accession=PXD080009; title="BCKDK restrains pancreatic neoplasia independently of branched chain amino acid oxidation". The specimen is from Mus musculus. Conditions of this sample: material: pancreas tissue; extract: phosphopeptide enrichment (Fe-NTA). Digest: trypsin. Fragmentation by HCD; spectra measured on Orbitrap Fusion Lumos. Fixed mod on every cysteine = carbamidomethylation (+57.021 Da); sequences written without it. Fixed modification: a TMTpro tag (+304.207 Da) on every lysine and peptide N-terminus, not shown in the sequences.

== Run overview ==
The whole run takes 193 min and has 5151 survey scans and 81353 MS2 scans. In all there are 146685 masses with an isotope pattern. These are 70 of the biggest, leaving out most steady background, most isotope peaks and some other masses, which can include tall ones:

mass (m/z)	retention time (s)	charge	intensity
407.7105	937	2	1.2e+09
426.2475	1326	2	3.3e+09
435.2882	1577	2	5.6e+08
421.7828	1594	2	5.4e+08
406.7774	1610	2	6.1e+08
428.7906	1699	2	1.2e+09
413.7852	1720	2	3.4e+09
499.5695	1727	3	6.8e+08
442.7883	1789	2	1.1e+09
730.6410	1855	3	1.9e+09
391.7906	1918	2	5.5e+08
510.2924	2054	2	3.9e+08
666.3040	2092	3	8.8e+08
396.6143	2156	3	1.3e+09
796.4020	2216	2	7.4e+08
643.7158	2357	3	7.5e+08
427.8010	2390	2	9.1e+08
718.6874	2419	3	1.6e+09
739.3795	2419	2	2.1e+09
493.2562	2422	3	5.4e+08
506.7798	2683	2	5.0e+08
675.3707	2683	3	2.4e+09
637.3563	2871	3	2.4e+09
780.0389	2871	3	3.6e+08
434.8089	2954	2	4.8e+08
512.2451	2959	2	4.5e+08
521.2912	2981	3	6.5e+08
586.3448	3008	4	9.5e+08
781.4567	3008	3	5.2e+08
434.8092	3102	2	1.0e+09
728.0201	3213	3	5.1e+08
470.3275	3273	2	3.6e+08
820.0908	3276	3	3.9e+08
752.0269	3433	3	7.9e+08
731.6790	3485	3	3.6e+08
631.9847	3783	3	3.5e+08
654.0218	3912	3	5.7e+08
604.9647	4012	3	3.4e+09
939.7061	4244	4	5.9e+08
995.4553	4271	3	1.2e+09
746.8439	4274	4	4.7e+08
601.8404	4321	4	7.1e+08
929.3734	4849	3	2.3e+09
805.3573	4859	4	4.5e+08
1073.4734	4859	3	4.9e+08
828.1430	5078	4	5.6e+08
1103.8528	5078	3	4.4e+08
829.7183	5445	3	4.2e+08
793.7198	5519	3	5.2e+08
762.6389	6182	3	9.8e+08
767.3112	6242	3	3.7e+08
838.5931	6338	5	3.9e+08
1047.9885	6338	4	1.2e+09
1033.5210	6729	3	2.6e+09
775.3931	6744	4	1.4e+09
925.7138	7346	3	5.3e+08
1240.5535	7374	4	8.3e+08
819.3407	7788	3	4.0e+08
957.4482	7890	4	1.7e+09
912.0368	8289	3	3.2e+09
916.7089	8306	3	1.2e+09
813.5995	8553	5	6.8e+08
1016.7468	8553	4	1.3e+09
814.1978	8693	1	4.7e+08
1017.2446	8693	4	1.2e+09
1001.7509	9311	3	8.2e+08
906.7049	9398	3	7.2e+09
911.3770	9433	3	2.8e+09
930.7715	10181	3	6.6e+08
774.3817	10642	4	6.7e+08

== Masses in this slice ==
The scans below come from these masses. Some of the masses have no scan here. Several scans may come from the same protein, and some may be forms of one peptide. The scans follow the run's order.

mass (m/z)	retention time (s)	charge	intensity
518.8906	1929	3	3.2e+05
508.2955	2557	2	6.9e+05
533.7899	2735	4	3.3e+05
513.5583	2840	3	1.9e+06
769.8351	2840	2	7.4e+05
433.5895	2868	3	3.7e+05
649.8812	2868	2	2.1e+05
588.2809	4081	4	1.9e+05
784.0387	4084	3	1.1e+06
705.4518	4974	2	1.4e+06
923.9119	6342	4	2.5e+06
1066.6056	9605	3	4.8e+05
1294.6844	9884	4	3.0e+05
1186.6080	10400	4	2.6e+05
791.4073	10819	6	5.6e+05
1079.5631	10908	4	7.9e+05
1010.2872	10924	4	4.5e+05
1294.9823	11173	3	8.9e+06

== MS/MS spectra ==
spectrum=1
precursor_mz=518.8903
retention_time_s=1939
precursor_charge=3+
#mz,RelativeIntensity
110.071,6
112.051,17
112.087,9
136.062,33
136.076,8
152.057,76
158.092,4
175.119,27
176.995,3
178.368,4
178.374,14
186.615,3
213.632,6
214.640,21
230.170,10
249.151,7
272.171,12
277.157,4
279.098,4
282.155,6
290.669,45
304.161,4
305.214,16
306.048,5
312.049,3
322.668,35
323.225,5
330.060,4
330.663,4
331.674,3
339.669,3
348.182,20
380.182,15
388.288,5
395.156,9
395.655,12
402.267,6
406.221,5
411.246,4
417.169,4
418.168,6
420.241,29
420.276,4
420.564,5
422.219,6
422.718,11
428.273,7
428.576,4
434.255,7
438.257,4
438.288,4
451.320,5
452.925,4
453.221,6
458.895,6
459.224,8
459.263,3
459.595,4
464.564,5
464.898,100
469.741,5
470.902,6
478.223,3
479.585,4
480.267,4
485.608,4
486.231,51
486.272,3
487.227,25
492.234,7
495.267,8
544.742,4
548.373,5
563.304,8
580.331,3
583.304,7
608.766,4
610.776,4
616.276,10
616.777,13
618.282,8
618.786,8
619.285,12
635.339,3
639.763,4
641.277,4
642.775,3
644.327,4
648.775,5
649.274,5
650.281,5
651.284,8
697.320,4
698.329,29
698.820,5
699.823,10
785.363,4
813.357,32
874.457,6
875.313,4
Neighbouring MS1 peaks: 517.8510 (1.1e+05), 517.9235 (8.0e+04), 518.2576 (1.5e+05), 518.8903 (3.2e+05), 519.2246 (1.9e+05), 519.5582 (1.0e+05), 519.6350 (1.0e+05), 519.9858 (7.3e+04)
Interpreted peaks: 175.119 (y1), 428.273 (y3), 214.640 (y3^2), 420.241 (b1), 583.304 (b2), 698.329 (b3), 813.357 (b4), 158.092 (y1-NH3), 411.246 (y3-NH3), 249.151 (y4-H3PO4^2), 644.327 (y5-H3PO4), 322.668 (y5-H3PO4^2), 380.182 (y6-H3PO4^2), 785.363 (a4), 486.231 (p-H3PO4^3), 112.087 (Imm-R-NH3), 136.076 (Imm-Y), 305.214 (whole tag)
Best candidate: DYDDM[+15.9949]S[+79.9663]PRR (99%)
From: Heterogeneous nuclear ribonucleoprotein K (Hnrnpk, P61979)

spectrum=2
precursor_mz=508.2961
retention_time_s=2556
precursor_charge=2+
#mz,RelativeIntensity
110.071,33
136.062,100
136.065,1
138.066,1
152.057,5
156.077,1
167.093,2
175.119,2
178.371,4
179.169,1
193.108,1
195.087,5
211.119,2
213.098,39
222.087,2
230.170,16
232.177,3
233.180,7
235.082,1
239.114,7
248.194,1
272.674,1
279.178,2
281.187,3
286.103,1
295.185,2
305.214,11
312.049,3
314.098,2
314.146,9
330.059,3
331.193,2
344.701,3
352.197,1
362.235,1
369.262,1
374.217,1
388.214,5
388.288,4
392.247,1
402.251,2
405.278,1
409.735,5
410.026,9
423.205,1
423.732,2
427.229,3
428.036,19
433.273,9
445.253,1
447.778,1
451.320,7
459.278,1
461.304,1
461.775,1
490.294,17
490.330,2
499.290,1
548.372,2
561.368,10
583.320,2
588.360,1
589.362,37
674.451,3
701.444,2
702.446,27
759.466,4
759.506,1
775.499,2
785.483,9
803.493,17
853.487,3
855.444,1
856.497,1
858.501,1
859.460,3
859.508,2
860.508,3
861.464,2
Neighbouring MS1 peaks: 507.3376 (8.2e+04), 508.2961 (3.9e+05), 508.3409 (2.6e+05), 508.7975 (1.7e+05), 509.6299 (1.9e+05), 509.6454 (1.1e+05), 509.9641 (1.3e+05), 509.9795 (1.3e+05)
Interpreted peaks: 213.098 (y2), 314.146 (y3), 427.229 (y4), 583.320 (y6), 433.273 (b1), 490.294 (b2), 589.362 (b3), 702.446 (b4), 803.493 (b5), 195.087 (y2-H2O), 785.483 (b5-H2O), 461.775 (b6-H2O^2), 405.278 (a1), 561.368 (a3), 674.451 (a4), 775.499 (a5), 499.290 (p-H2O^2), 211.119 (internal-TH-CO), 239.114 (internal-TH), 352.197 (internal-LTH), 110.071 (Imm-H), 305.214 (whole tag)
Best candidate: QGVLTHG (95%)
From: Small ribosomal subunit protein eS6 (Rps6, P62754)

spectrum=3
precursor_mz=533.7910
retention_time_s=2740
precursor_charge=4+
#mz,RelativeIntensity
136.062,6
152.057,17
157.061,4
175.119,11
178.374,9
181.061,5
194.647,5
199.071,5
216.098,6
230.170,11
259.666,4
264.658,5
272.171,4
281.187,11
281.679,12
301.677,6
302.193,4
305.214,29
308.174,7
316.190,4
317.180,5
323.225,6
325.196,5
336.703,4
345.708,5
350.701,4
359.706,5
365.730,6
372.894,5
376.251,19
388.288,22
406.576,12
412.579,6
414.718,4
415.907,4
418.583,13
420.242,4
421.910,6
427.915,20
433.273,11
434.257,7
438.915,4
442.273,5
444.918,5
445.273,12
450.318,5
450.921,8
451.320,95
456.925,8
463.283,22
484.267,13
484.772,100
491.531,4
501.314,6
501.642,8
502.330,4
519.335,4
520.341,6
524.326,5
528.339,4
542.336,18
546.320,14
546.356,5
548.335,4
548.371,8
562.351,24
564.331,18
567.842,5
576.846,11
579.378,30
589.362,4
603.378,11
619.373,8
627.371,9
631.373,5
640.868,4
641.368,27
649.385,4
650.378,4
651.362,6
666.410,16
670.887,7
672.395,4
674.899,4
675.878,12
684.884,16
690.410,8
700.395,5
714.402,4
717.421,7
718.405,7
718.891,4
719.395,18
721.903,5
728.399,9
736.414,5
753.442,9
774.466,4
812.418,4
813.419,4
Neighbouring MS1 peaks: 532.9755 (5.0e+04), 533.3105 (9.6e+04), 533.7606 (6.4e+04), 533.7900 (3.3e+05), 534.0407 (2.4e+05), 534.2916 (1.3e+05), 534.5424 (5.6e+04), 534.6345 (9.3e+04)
Interpreted peaks: 451.320 (y1), 579.378 (y2), 666.410 (y3), 753.442 (y4), 376.251 (b1), 463.283 (b2), 564.331 (b3), 651.362 (b4), 542.336 (b5^2), 562.351 (y2-NH3), 281.679 (y2-NH3^2), 649.385 (y3-NH3), 325.196 (y3-NH3^2), 736.414 (y4-NH3), 445.273 (b2-H2O), 546.320 (b3-H2O), 576.846 (b6-H3PO4^2), 641.368 (b7-H3PO4^2), 684.884 (b8-H3PO4^2), 728.399 (b9-H3PO4^2), 305.214 (whole tag)
Best candidate: ASTSKS[+79.9663]ESSQK (98%)
From: Small ribosomal subunit protein eS6 (Rps6, P62754)

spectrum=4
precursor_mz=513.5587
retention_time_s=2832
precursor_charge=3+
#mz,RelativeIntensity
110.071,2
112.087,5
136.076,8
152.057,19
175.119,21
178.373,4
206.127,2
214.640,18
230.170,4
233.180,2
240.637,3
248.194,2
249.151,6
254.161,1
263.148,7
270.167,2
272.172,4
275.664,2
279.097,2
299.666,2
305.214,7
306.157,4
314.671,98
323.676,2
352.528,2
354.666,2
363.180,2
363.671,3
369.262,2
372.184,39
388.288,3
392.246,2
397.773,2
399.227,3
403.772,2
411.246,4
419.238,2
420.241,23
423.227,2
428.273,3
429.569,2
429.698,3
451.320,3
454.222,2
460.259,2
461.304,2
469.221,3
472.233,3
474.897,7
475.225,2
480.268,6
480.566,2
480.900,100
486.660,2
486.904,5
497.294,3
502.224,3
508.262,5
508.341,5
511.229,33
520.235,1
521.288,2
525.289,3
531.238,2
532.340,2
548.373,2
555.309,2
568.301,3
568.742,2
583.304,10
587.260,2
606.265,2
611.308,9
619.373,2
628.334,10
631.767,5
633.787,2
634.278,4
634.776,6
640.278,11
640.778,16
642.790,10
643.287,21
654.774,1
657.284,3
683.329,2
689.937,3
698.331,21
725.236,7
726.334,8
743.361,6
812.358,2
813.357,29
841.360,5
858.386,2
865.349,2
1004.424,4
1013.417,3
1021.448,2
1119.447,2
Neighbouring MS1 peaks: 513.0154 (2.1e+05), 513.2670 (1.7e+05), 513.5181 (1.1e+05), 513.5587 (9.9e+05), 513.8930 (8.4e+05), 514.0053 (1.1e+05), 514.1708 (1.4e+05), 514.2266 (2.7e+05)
Relative to scan 1, the neutral mass is about 15.99 Da lighter. Shared peaks include that scan's b1, b2, b3, b4, y1, y3 and y3^2.
Interpreted peaks: 175.119 (y1), 428.273 (y3), 214.640 (y3^2), 420.241 (b1), 583.304 (b2), 698.331 (b3), 813.357 (b4), 411.246 (y3-NH3), 206.127 (y3-NH3^2), 497.294 (y4-H3PO4), 249.151 (y4-H3PO4^2), 628.334 (y5-H3PO4), 314.671 (y5-H3PO4^2), 743.361 (y6-H3PO4), 372.184 (y6-H3PO4^2), 858.386 (y7-H3PO4), 429.698 (y7-H3PO4^2), 1021.448 (y8-H3PO4), 511.229 (y8-H3PO4^2), 1013.417 (b6-H3PO4), 633.787 (b8-H3PO4^2), 392.246 (a1), 555.309 (a2), 480.900 (p-H3PO4^3), 254.161 (internal-PR), 279.097 (internal-YD), 112.087 (Imm-R-NH3), 136.076 (Imm-Y), 305.214 (whole tag)
Best candidate: DYDDMS[+79.9663]PRR (99%)
From: Heterogeneous nuclear ribonucleoprotein K (Hnrnpk, P61979)

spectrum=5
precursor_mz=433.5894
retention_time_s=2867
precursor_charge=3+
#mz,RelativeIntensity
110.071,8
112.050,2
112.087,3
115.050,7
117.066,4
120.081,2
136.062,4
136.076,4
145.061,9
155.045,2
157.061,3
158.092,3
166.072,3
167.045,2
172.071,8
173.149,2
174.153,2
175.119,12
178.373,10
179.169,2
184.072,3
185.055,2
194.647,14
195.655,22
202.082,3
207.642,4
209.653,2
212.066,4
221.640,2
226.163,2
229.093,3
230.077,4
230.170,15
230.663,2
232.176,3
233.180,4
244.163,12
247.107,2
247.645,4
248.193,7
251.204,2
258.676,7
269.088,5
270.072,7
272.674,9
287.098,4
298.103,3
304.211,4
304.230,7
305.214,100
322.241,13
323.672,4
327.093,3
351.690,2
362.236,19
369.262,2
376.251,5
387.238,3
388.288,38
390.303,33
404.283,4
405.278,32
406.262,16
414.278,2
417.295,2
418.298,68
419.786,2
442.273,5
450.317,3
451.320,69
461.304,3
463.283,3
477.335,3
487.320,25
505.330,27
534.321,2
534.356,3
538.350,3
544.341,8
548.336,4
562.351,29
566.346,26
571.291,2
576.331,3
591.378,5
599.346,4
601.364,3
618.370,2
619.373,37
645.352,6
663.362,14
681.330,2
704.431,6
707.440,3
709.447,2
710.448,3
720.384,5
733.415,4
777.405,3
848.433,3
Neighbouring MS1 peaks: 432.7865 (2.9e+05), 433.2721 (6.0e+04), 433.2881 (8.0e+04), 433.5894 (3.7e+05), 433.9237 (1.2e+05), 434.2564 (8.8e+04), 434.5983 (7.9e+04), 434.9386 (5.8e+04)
Interpreted peaks: 451.320 (y1), 226.163 (y1^2), 566.346 (y2), 418.298 (b1), 505.330 (b2), 562.351 (b3), 619.373 (b4), 733.415 (b5), 548.336 (y2-H2O), 663.362 (y3-NH3), 720.384 (y4-NH3), 777.405 (y5-NH3), 487.320 (b2-H2O), 544.341 (b3-H2O), 601.364 (b4-H2O), 390.303 (a1), 477.335 (a2), 534.356 (a3), 591.378 (a4), 184.072 (internal-SGG-H2O), 202.082 (internal-SGG), 229.093 (internal-GGN), 287.098 (internal-GND), 305.214 (whole tag)
Best candidate: ISGGNDK (98%)
From: Small ribosomal subunit protein eS6 (Rps6, P62754)

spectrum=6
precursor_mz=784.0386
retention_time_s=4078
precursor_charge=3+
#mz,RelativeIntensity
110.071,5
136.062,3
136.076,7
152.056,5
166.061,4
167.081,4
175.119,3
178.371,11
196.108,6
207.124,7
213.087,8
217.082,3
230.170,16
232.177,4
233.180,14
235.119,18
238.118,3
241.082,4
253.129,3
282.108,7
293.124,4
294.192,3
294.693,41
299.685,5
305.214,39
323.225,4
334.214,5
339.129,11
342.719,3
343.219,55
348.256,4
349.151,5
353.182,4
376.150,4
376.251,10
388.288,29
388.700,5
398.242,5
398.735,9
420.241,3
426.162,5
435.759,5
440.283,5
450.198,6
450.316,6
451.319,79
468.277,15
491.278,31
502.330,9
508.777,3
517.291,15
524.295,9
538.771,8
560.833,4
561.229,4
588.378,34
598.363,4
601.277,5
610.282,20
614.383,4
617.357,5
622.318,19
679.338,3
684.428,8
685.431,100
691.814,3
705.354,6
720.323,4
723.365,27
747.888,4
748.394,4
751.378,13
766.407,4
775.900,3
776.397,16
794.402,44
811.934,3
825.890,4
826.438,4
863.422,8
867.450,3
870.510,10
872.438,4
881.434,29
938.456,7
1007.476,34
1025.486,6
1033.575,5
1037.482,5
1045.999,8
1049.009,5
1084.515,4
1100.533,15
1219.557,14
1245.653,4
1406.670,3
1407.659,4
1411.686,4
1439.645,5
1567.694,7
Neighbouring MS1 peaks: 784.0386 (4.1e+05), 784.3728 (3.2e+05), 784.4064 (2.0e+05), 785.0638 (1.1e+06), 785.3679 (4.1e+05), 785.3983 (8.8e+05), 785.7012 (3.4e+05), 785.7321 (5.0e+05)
Interpreted peaks: 451.319 (y1), 588.378 (y2), 294.693 (y2^2), 685.431 (y3), 343.219 (y3^2), 870.510 (y5), 435.759 (y5^2), 1033.575 (y6), 517.291 (y6^2), 1245.653 (y8), 376.251 (b1), 491.278 (b2), 622.318 (b3), 723.365 (b4), 794.402 (b5), 881.434 (b6), 938.456 (b7), 398.735 (y4-NH3^2), 508.777 (y6-NH3^2), 705.354 (b4-H2O), 776.397 (b5-H2O), 863.422 (b6-H2O), 1007.476 (b8-H3PO4), 1219.557 (b10-H3PO4), 1439.645 (b12-H3PO4), 1567.694 (b13-H3PO4), 348.256 (a1), 766.407 (a5), 751.378 (p-H3PO4^3), 207.124 (internal-PH-CO), 213.087 (internal-PD), 235.119 (internal-PH), 349.151 (internal-YGQ), 376.150 (internal-PDY), 561.229 (internal-PDYGQ), 110.071 (Imm-H), 136.076 (Imm-Y), 305.214 (whole tag)
Best candidate: ADMTASGS[+79.9663]PDYGQPHK (99%)
From: Friend leukemia integration 1 transcription factor (Fli1, P26323)

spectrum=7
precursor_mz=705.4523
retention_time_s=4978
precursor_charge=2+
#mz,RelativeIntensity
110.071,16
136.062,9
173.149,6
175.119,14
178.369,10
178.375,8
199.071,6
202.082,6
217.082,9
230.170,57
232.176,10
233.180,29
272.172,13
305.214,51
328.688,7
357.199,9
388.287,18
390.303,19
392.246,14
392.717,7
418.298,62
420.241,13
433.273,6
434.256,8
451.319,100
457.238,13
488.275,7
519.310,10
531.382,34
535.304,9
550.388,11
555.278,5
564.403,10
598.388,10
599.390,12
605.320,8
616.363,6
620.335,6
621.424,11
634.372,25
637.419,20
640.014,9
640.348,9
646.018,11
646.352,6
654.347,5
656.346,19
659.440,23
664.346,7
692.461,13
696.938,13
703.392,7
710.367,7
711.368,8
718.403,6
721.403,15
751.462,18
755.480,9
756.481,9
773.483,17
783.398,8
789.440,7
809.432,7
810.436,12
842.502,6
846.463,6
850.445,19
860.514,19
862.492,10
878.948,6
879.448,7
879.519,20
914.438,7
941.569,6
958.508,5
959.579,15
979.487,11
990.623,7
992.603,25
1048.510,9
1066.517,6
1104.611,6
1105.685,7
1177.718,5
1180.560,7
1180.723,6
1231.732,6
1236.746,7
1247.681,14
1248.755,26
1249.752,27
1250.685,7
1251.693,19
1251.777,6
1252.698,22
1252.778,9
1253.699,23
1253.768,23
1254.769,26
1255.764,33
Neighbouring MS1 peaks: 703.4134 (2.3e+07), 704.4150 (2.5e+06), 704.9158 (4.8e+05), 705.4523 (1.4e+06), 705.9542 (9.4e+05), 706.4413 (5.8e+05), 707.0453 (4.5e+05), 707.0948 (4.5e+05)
Interpreted peaks: 451.319 (y1), 550.388 (y2), 637.419 (y3), 751.462 (y4), 879.519 (y5), 992.603 (y6), 418.298 (b1), 531.382 (b2), 659.440 (b3), 773.483 (b4), 860.514 (b5), 959.579 (b6), 862.492 (y5-NH3), 842.502 (b5-H2O), 941.569 (b6-H2O), 390.303 (a1), 696.938 (p-NH3^2), 305.214 (whole tag)
Best candidate: LLQNSVK (99%)
From: Heterogeneous nuclear ribonucleoprotein K (Hnrnpk, P61979)

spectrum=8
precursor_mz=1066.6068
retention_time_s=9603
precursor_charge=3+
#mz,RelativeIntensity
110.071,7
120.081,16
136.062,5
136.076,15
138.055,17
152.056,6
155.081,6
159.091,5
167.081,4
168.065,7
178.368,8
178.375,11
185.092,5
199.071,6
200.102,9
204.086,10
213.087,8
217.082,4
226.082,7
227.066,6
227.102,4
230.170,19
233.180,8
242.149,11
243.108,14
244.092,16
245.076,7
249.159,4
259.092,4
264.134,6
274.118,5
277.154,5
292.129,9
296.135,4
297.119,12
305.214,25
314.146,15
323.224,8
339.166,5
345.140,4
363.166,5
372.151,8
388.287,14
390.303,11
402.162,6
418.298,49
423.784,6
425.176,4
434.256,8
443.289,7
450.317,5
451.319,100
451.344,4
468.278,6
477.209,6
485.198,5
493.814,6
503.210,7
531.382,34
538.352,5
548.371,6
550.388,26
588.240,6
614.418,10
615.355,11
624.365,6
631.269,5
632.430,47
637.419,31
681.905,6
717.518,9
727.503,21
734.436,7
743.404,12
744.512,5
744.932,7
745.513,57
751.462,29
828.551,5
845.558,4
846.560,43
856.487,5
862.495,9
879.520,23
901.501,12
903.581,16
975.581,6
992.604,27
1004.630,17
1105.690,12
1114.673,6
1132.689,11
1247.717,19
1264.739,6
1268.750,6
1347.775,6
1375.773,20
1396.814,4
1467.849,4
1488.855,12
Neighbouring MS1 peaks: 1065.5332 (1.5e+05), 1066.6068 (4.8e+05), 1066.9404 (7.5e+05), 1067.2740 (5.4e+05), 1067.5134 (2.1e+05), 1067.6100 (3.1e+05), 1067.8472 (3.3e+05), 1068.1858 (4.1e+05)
Compared with scan 7, this peptide measures about 1787.91 Da heavier. The peaks in common include scan 7's b1, b2, y1, y2, y3, y4, y5 and y6.
Interpreted peaks: 451.319 (y1), 550.388 (y2), 637.419 (y3), 751.462 (y4), 879.520 (y5), 992.604 (y6), 1105.690 (y7), 1268.750 (y8), 1396.814 (y9), 1467.849 (y10), 418.298 (b1), 531.382 (b2), 632.430 (b3), 745.513 (b4), 846.560 (b5), 903.581 (b6), 1004.630 (b7), 1132.689 (b8), 1247.717 (b9), 1375.773 (b10), 1488.855 (b11), 862.495 (y5-NH3), 975.581 (y6-NH3), 614.418 (b3-H2O), 727.503 (b4-H2O), 828.551 (b5-H2O), 1114.673 (b8-H2O), 390.303 (a1), 717.518 (a4), 1347.775 (a10), 200.102 (internal-AQ), 242.149 (internal-QI), 243.108 (internal-QN), 244.092 (internal-QD), 249.159 (internal-YL-CO), 264.134 (internal-QY-CO), 277.154 (internal-YL), 292.129 (internal-QY), 314.146 (internal-QNA), 345.140 (internal-TQD), 363.166 (internal-AQY), 372.151 (internal-QDQ), 402.162 (internal-GTQD), 477.209 (internal-NAQY), 136.076 (Imm-Y), 305.214 (whole tag)
Best candidate: IITITGTQDQIQNAQYLLQNSVK (99%)
From: Heterogeneous nuclear ribonucleoprotein K (Hnrnpk, P61979)

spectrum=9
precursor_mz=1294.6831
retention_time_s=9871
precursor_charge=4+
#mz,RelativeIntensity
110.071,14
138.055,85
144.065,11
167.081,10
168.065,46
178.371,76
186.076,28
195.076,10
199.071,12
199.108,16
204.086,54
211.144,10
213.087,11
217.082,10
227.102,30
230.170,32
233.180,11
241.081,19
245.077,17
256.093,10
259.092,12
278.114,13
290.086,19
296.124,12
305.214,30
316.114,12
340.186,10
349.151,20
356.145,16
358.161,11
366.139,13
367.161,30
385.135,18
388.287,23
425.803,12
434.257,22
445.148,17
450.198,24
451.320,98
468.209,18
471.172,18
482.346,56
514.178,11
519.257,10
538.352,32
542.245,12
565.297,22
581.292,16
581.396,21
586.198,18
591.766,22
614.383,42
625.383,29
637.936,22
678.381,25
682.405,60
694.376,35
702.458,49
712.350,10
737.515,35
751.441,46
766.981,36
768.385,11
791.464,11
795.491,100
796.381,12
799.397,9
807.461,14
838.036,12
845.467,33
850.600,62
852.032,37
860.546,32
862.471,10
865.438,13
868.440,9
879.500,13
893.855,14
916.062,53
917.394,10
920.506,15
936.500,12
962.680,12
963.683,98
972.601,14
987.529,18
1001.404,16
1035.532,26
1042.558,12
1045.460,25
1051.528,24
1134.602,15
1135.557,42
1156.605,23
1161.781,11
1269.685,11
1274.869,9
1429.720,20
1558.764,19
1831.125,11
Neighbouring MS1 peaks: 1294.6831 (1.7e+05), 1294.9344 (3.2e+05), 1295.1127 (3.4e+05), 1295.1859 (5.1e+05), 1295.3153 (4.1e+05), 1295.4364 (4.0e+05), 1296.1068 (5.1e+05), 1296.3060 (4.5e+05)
Interpreted peaks: 451.320 (y1), 614.383 (y2), 751.441 (y3), 879.500 (y4), 1042.558 (y5), 1156.605 (y6), 1269.685 (y7), 1429.720 (y8), 1558.764 (y9), 1135.557 (y16^2), 737.515 (b1), 850.600 (b2), 425.803 (b2^2), 963.683 (b3), 482.346 (b3^2), 1161.781 (b5), 581.396 (b5^2), 1274.869 (b6), 637.936 (b6^2), 702.458 (b7^2), 766.981 (b8^2), 795.491 (b9^2), 852.032 (b10^2), 1831.125 (b11), 916.062 (b11^2), 972.601 (b12^2), 862.471 (y4-NH3), 316.114 (internal-EEG), 340.186 (internal-PLE), 519.257 (internal-LNYQ), 542.245 (internal-PLESD), 110.071 (Imm-H), 305.214 (whole tag)
Best candidate: KIIPTLEEGLQLPS[+79.9663]PTATSQLPLESDAVECLNYQHYK (65%); or KIIPTLEEGLQLPSPTATS[+79.9663]QLPLESDAVECLNYQHYK (20%); or KIIPTLEEGLQLPSPT[+79.9663]ATSQLPLESDAVECLNYQHYK (10%); or KIIPTLEEGLQLPSPTAT[+79.9663]SQLPLESDAVECLNYQHYK (5%)
From: Heterogeneous nuclear ribonucleoprotein K (Hnrnpk, P61979)

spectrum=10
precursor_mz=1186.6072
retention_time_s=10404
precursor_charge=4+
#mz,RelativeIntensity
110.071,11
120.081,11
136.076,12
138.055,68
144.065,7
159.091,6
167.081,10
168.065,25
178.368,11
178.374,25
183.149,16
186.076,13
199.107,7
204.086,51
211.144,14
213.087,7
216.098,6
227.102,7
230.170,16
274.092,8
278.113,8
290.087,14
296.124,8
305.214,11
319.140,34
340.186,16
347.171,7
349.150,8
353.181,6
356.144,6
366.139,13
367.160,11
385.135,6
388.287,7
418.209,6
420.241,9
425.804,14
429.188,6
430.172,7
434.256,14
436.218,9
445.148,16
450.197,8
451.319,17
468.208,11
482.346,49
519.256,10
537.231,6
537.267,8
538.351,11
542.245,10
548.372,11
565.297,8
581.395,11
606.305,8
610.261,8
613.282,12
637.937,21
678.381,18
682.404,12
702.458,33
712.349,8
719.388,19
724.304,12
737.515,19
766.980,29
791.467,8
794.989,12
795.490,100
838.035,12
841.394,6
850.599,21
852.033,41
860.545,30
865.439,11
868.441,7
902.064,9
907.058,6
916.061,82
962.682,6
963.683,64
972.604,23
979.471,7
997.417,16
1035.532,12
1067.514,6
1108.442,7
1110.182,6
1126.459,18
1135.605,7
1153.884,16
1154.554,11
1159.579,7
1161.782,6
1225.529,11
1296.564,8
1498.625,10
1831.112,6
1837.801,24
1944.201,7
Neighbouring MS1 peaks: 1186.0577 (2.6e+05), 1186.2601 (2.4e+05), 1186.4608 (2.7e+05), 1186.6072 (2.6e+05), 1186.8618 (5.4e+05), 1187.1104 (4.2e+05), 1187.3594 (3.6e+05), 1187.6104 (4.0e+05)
Interpreted peaks: 319.140 (y2), 610.261 (y4), 724.304 (y5), 997.417 (y7), 1126.459 (y8), 1225.529 (y9), 1296.564 (y10), 1498.625 (y12), 1837.801 (y15), 737.515 (b1), 850.599 (b2), 425.804 (b2^2), 963.683 (b3), 482.346 (b3^2), 1161.782 (b5), 581.395 (b5^2), 637.937 (b6^2), 702.458 (b7^2), 766.980 (b8^2), 795.490 (b9^2), 852.033 (b10^2), 1831.112 (b11), 916.061 (b11^2), 1944.201 (b12), 972.604 (b12^2), 429.188 (y3-H2O), 430.172 (y3-NH3), 1108.442 (y8-H2O), 907.058 (b11-H2O^2), 183.149 (internal-IP-CO), 199.107 (internal-PT), 211.144 (internal-IP), 216.098 (internal-SQ), 278.113 (internal-NY), 340.186 (internal-PLE), 519.256 (internal-LNYQ), 542.245 (internal-PLESD), 613.282 (internal-PLESDA), 110.071 (Imm-H), 136.076 (Imm-Y), 305.214 (whole tag)
Best candidate: KIIPTLEEGLQLPS[+79.9663]PTATSQLPLESDAVECLNYQHY (70%); or KIIPTLEEGLQLPSPTATS[+79.9663]QLPLESDAVECLNYQHY (15%); or KIIPTLEEGLQLPSPT[+79.9663]ATSQLPLESDAVECLNYQHY (5%); or KIIPTLEEGLQLPSPTAT[+79.9663]SQLPLESDAVECLNYQHY (5%)
From: Heterogeneous nuclear ribonucleoprotein K (Hnrnpk, P61979)

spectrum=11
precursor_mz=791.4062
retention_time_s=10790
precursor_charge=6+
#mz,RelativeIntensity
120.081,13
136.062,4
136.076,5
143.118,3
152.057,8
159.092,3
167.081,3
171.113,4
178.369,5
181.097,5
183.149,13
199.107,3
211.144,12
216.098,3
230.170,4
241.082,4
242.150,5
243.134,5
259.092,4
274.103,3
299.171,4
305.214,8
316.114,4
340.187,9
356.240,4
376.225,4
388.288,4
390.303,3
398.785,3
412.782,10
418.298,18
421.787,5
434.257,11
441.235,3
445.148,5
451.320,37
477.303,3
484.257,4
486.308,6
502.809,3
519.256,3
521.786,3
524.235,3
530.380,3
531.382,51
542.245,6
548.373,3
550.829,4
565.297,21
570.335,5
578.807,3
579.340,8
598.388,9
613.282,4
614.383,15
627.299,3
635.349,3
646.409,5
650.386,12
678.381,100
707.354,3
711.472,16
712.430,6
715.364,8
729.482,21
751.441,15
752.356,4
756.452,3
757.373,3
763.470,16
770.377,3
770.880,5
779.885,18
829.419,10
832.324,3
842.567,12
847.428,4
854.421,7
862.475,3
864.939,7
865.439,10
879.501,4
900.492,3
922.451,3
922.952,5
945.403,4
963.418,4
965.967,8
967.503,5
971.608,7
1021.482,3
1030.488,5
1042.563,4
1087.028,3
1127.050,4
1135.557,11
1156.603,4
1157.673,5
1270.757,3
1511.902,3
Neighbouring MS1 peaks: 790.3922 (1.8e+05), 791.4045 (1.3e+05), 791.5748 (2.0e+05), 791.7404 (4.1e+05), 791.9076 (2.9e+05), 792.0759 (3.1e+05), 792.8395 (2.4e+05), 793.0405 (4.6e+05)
Interpreted peaks: 451.320 (y1), 614.383 (y2), 751.441 (y3), 376.225 (y3^2), 879.501 (y4), 1042.563 (y5), 521.786 (y5^2), 1156.603 (y6), 578.807 (y6^2), 635.349 (y7^2), 715.364 (y8^2), 779.885 (y9^2), 829.419 (y10^2), 864.939 (y11^2), 922.451 (y12^2), 965.967 (y13^2), 1030.488 (y14^2), 1087.028 (y15^2), 1135.557 (y16^2), 757.373 (y16^3), 418.298 (b1), 531.382 (b2), 729.482 (b4), 842.567 (b5), 971.608 (b6), 1157.673 (b8), 1270.757 (b9), 1511.902 (b11), 862.475 (y4-NH3), 770.880 (y9-H2O^2), 1021.482 (y14-H2O^2), 1127.050 (y16-NH3^2), 711.472 (b4-H2O), 390.303 (a1), 143.118 (internal-GL-CO), 171.113 (internal-GL), 181.097 (internal-PT-H2O), 183.149 (internal-IP-CO), 199.107 (internal-PT), 211.144 (internal-IP), 216.098 (internal-SQ), 241.082 (internal-EE-H2O), 242.150 (internal-LQ), 243.134 (internal-LE), 259.092 (internal-EE), 274.103 (internal-SDA), 299.171 (internal-GLQ), 316.114 (internal-EEG), 340.187 (internal-PLE), 441.235 (internal-PTLE), 519.256 (internal-LNYQ), 542.245 (internal-PLESD), 613.282 (internal-PLESDA), 627.299 (internal-PTLEEG), 136.076 (Imm-Y), 305.214 (whole tag), 865.439 (y11^2 isotope), 922.952 (y12^2 isotope)
Best candidate: IIPTLEEGLQLPS[+79.9663]PTATSQLPLESDAVECLNYQHYK (70%); or IIPTLEEGLQLPSPTATS[+79.9663]QLPLESDAVECLNYQHYK (15%); or IIPTLEEGLQLPSPTAT[+79.9663]SQLPLESDAVECLNYQHYK (5%); or IIPTLEEGLQLPSPT[+79.9663]ATSQLPLESDAVECLNYQHYK (5%)
From: Heterogeneous nuclear ribonucleoprotein K (Hnrnpk, P61979)

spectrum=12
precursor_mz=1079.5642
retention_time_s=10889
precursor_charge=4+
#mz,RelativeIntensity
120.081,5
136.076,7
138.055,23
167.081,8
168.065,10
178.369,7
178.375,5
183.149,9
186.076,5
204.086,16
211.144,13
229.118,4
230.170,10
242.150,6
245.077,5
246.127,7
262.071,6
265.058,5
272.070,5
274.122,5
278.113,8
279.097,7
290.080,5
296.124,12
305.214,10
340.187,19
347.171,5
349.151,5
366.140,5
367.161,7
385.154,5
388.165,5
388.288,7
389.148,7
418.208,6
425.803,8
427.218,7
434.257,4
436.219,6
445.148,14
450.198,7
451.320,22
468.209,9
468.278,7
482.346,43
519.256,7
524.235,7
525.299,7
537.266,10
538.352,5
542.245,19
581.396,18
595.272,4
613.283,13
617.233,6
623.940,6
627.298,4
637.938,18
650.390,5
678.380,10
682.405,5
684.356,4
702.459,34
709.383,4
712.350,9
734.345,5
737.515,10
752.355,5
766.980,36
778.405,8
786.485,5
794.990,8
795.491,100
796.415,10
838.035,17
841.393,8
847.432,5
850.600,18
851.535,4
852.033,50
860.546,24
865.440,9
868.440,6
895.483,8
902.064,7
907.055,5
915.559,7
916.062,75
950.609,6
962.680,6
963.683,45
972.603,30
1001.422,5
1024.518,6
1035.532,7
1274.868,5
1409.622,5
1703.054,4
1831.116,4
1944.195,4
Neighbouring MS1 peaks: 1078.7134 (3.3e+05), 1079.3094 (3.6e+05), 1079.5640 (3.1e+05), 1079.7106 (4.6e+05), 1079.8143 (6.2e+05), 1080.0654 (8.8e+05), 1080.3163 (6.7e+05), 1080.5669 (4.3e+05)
Interpreted peaks: 296.124 (y2), 1409.622 (y12), 737.515 (b1), 850.600 (b2), 425.803 (b2^2), 963.683 (b3), 482.346 (b3^2), 581.396 (b5^2), 1274.868 (b6), 637.938 (b6^2), 702.459 (b7^2), 766.980 (b8^2), 795.491 (b9^2), 1703.054 (b10), 852.033 (b10^2), 1831.116 (b11), 916.062 (b11^2), 1944.195 (b12), 972.603 (b12^2), 278.113 (y2-H2O), 279.097 (y2-NH3), 786.485 (b9-H2O^2), 907.055 (b11-H2O^2), 183.149 (internal-IP-CO), 211.144 (internal-IP), 229.118 (internal-VE), 242.150 (internal-LQ), 246.127 (internal-CL-CO), 265.058 (internal-PS[+79.9663]), 272.070 (internal-EC-H2O), 274.122 (internal-CL), 290.080 (internal-EC), 340.187 (internal-PLE), 388.165 (internal-CLN), 389.148 (internal-VEC), 427.218 (internal-PLES), 542.245 (internal-PLESD), 613.283 (internal-PLESDA), 627.298 (internal-PTLEEG), 136.076 (Imm-Y), 305.214 (whole tag)
Best candidate: KIIPTLEEGLQLPS[+79.9663]PTATSQLPLESDAVECLNY (65%); or KIIPTLEEGLQLPSPTATS[+79.9663]QLPLESDAVECLNY (10%); or KIIPTLEEGLQLPSPTAT[+79.9663]SQLPLESDAVECLNY (5%); or KIIPTLEEGLQLPSPT[+79.9663]ATSQLPLESDAVECLNY (5%)
From: Heterogeneous nuclear ribonucleoprotein K (Hnrnpk, P61979)

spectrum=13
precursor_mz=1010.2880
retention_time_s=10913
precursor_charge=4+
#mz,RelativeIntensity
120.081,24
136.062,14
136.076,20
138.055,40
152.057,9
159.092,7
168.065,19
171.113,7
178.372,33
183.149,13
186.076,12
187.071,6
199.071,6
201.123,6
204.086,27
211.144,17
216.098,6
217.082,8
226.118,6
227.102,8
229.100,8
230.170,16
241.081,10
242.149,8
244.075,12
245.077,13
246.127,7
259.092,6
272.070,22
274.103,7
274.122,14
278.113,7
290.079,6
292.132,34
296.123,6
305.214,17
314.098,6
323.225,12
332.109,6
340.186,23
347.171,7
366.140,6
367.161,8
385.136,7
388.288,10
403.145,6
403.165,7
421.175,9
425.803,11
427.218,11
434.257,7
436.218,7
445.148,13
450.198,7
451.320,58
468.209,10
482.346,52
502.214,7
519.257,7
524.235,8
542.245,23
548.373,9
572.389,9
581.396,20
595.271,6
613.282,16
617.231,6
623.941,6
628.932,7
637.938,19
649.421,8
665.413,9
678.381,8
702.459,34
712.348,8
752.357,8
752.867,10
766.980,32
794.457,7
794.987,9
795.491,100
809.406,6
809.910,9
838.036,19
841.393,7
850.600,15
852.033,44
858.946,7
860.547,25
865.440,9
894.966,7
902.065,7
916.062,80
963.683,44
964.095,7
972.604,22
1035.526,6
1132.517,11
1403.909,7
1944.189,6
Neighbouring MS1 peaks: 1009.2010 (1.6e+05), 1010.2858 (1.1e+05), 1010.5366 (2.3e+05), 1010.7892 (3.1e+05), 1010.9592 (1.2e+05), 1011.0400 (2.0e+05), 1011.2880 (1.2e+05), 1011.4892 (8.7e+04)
Interpreted peaks: 292.132 (y2), 421.175 (y3), 1132.517 (y10), 850.600 (b2), 425.803 (b2^2), 963.683 (b3), 482.346 (b3^2), 581.396 (b5^2), 637.938 (b6^2), 1403.909 (b7), 702.459 (b7^2), 766.980 (b8^2), 795.491 (b9^2), 852.033 (b10^2), 916.062 (b11^2), 1944.189 (b12), 972.604 (b12^2), 274.122 (y2-H2O), 403.165 (y3-H2O), 572.389 (b5-H2O^2), 628.932 (b6-H2O^2), 964.095 (b12-NH3^2), 274.103 (internal-SDA), 314.098 (internal-ESD-H2O), 332.109 (internal-ESD), 340.186 (internal-PLE), 403.145 (internal-ESDA), 427.218 (internal-PLES), 542.245 (internal-PLESD), 613.282 (internal-PLESDA), 305.214 (whole tag)
Best candidate: KIIPTLEEGLQLPS[+79.9663]PTATSQLPLESDAVECL (65%); or KIIPTLEEGLQLPSPTATS[+79.9663]QLPLESDAVECL (15%); or KIIPTLEEGLQLPSPTAT[+79.9663]SQLPLESDAVECL (5%); or KIIPTLEEGLQLPSPT[+79.9663]ATSQLPLESDAVECL (5%)
From: Heterogeneous nuclear ribonucleoprotein K (Hnrnpk, P61979)

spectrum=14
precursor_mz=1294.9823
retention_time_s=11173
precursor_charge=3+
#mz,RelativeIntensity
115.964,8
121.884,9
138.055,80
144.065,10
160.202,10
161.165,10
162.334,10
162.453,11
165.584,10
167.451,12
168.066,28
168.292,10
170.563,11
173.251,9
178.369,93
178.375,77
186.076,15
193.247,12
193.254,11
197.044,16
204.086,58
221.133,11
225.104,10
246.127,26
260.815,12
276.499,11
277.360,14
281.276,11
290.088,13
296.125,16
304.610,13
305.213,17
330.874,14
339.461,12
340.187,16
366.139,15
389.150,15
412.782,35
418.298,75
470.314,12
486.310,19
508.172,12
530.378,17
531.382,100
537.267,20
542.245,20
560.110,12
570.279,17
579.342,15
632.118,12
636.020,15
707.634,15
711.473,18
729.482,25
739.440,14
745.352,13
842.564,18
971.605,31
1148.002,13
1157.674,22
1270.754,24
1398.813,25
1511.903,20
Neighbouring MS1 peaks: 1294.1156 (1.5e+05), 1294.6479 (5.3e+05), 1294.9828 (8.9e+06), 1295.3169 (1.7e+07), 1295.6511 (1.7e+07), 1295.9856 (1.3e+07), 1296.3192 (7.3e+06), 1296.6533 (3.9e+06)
Interpreted peaks: 296.125 (y2), 418.298 (b1), 531.382 (b2), 729.482 (b4), 842.564 (b5), 971.605 (b6), 1157.674 (b8), 1270.754 (b9), 1398.813 (b10), 1511.903 (b11), 711.473 (b4-H2O), 340.187 (internal-PLE), 389.150 (internal-VEC), 542.245 (internal-PLESD), 570.279 (internal-PTLEE), 305.213 (whole tag)
Best candidate: IIPTLEEGLQLPS[+79.9663]PTATSQLPLESDAVECLNY (50%); or IIPTLEEGLQLPSPTATS[+79.9663]QLPLESDAVECLNY (15%); or IIPTLEEGLQLPSPTATSQLPLES[+79.9663]DAVECLNY (10%); or IIPTLEEGLQLPSPTAT[+79.9663]SQLPLESDAVECLNY (5%)
From: Heterogeneous nuclear ribonucleoprotein K (Hnrnpk, P61979), if the peptide is right

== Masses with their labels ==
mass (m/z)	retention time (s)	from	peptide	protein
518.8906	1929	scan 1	DYDDM[+15.9949]S[+79.9663]PRR	Hnrnpk
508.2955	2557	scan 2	QGVLTHG	Rps6
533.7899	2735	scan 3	ASTSKS[+79.9663]ESSQK	Rps6
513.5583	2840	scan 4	DYDDMS[+79.9663]PRR	Hnrnpk
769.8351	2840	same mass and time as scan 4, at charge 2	DYDDMS[+79.9663]PRR	Hnrnpk
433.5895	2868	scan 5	ISGGNDK	Rps6
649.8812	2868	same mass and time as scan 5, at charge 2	ISGGNDK	Rps6
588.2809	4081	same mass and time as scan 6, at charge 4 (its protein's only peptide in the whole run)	ADMTASGS[+79.9663]PDYGQPHK	Fli1 (rests on one peptide)
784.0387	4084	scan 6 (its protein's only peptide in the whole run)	ADMTASGS[+79.9663]PDYGQPHK	Fli1 (rests on one peptide)
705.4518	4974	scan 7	LLQNSVK	Hnrnpk
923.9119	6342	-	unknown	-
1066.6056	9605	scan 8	IITITGTQDQIQNAQYLLQNSVK	Hnrnpk
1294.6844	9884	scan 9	KIIPTLEEGLQLPS[+79.9663]PTATSQLPLESDAVECLNYQHYK (site uncertain)	Hnrnpk
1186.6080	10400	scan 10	KIIPTLEEGLQLPS[+79.9663]PTATSQLPLESDAVECLNYQHY (site uncertain)	Hnrnpk
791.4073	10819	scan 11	IIPTLEEGLQLPS[+79.9663]PTATSQLPLESDAVECLNYQHYK (site uncertain)	Hnrnpk
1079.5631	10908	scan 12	KIIPTLEEGLQLPS[+79.9663]PTATSQLPLESDAVECLNY (site uncertain)	Hnrnpk
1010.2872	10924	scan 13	KIIPTLEEGLQLPS[+79.9663]PTATSQLPLESDAVECL (site uncertain)	Hnrnpk
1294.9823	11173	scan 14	IIPTLEEGLQLPS[+79.9663]PTATSQLPLESDAVECLNY (uncertain)	Hnrnpk, if the peptide is right

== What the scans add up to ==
- Scans 1, 4, 7, 8, 9, 10, 11, 12 and 13: 8 peptides of Heterogeneous nuclear ribonucleoprotein K (Hnrnpk, P61979). These scans cover residues 103-139, 279-287 and 434-456 of its 463 residues. Scan 14 may belong here too.
- Scans 2, 3 and 5: 3 peptides of Small ribosomal subunit protein eS6 (Rps6, P62754). These scans cover residues 52-58, 65-71 and 239-249 of its 249 residues.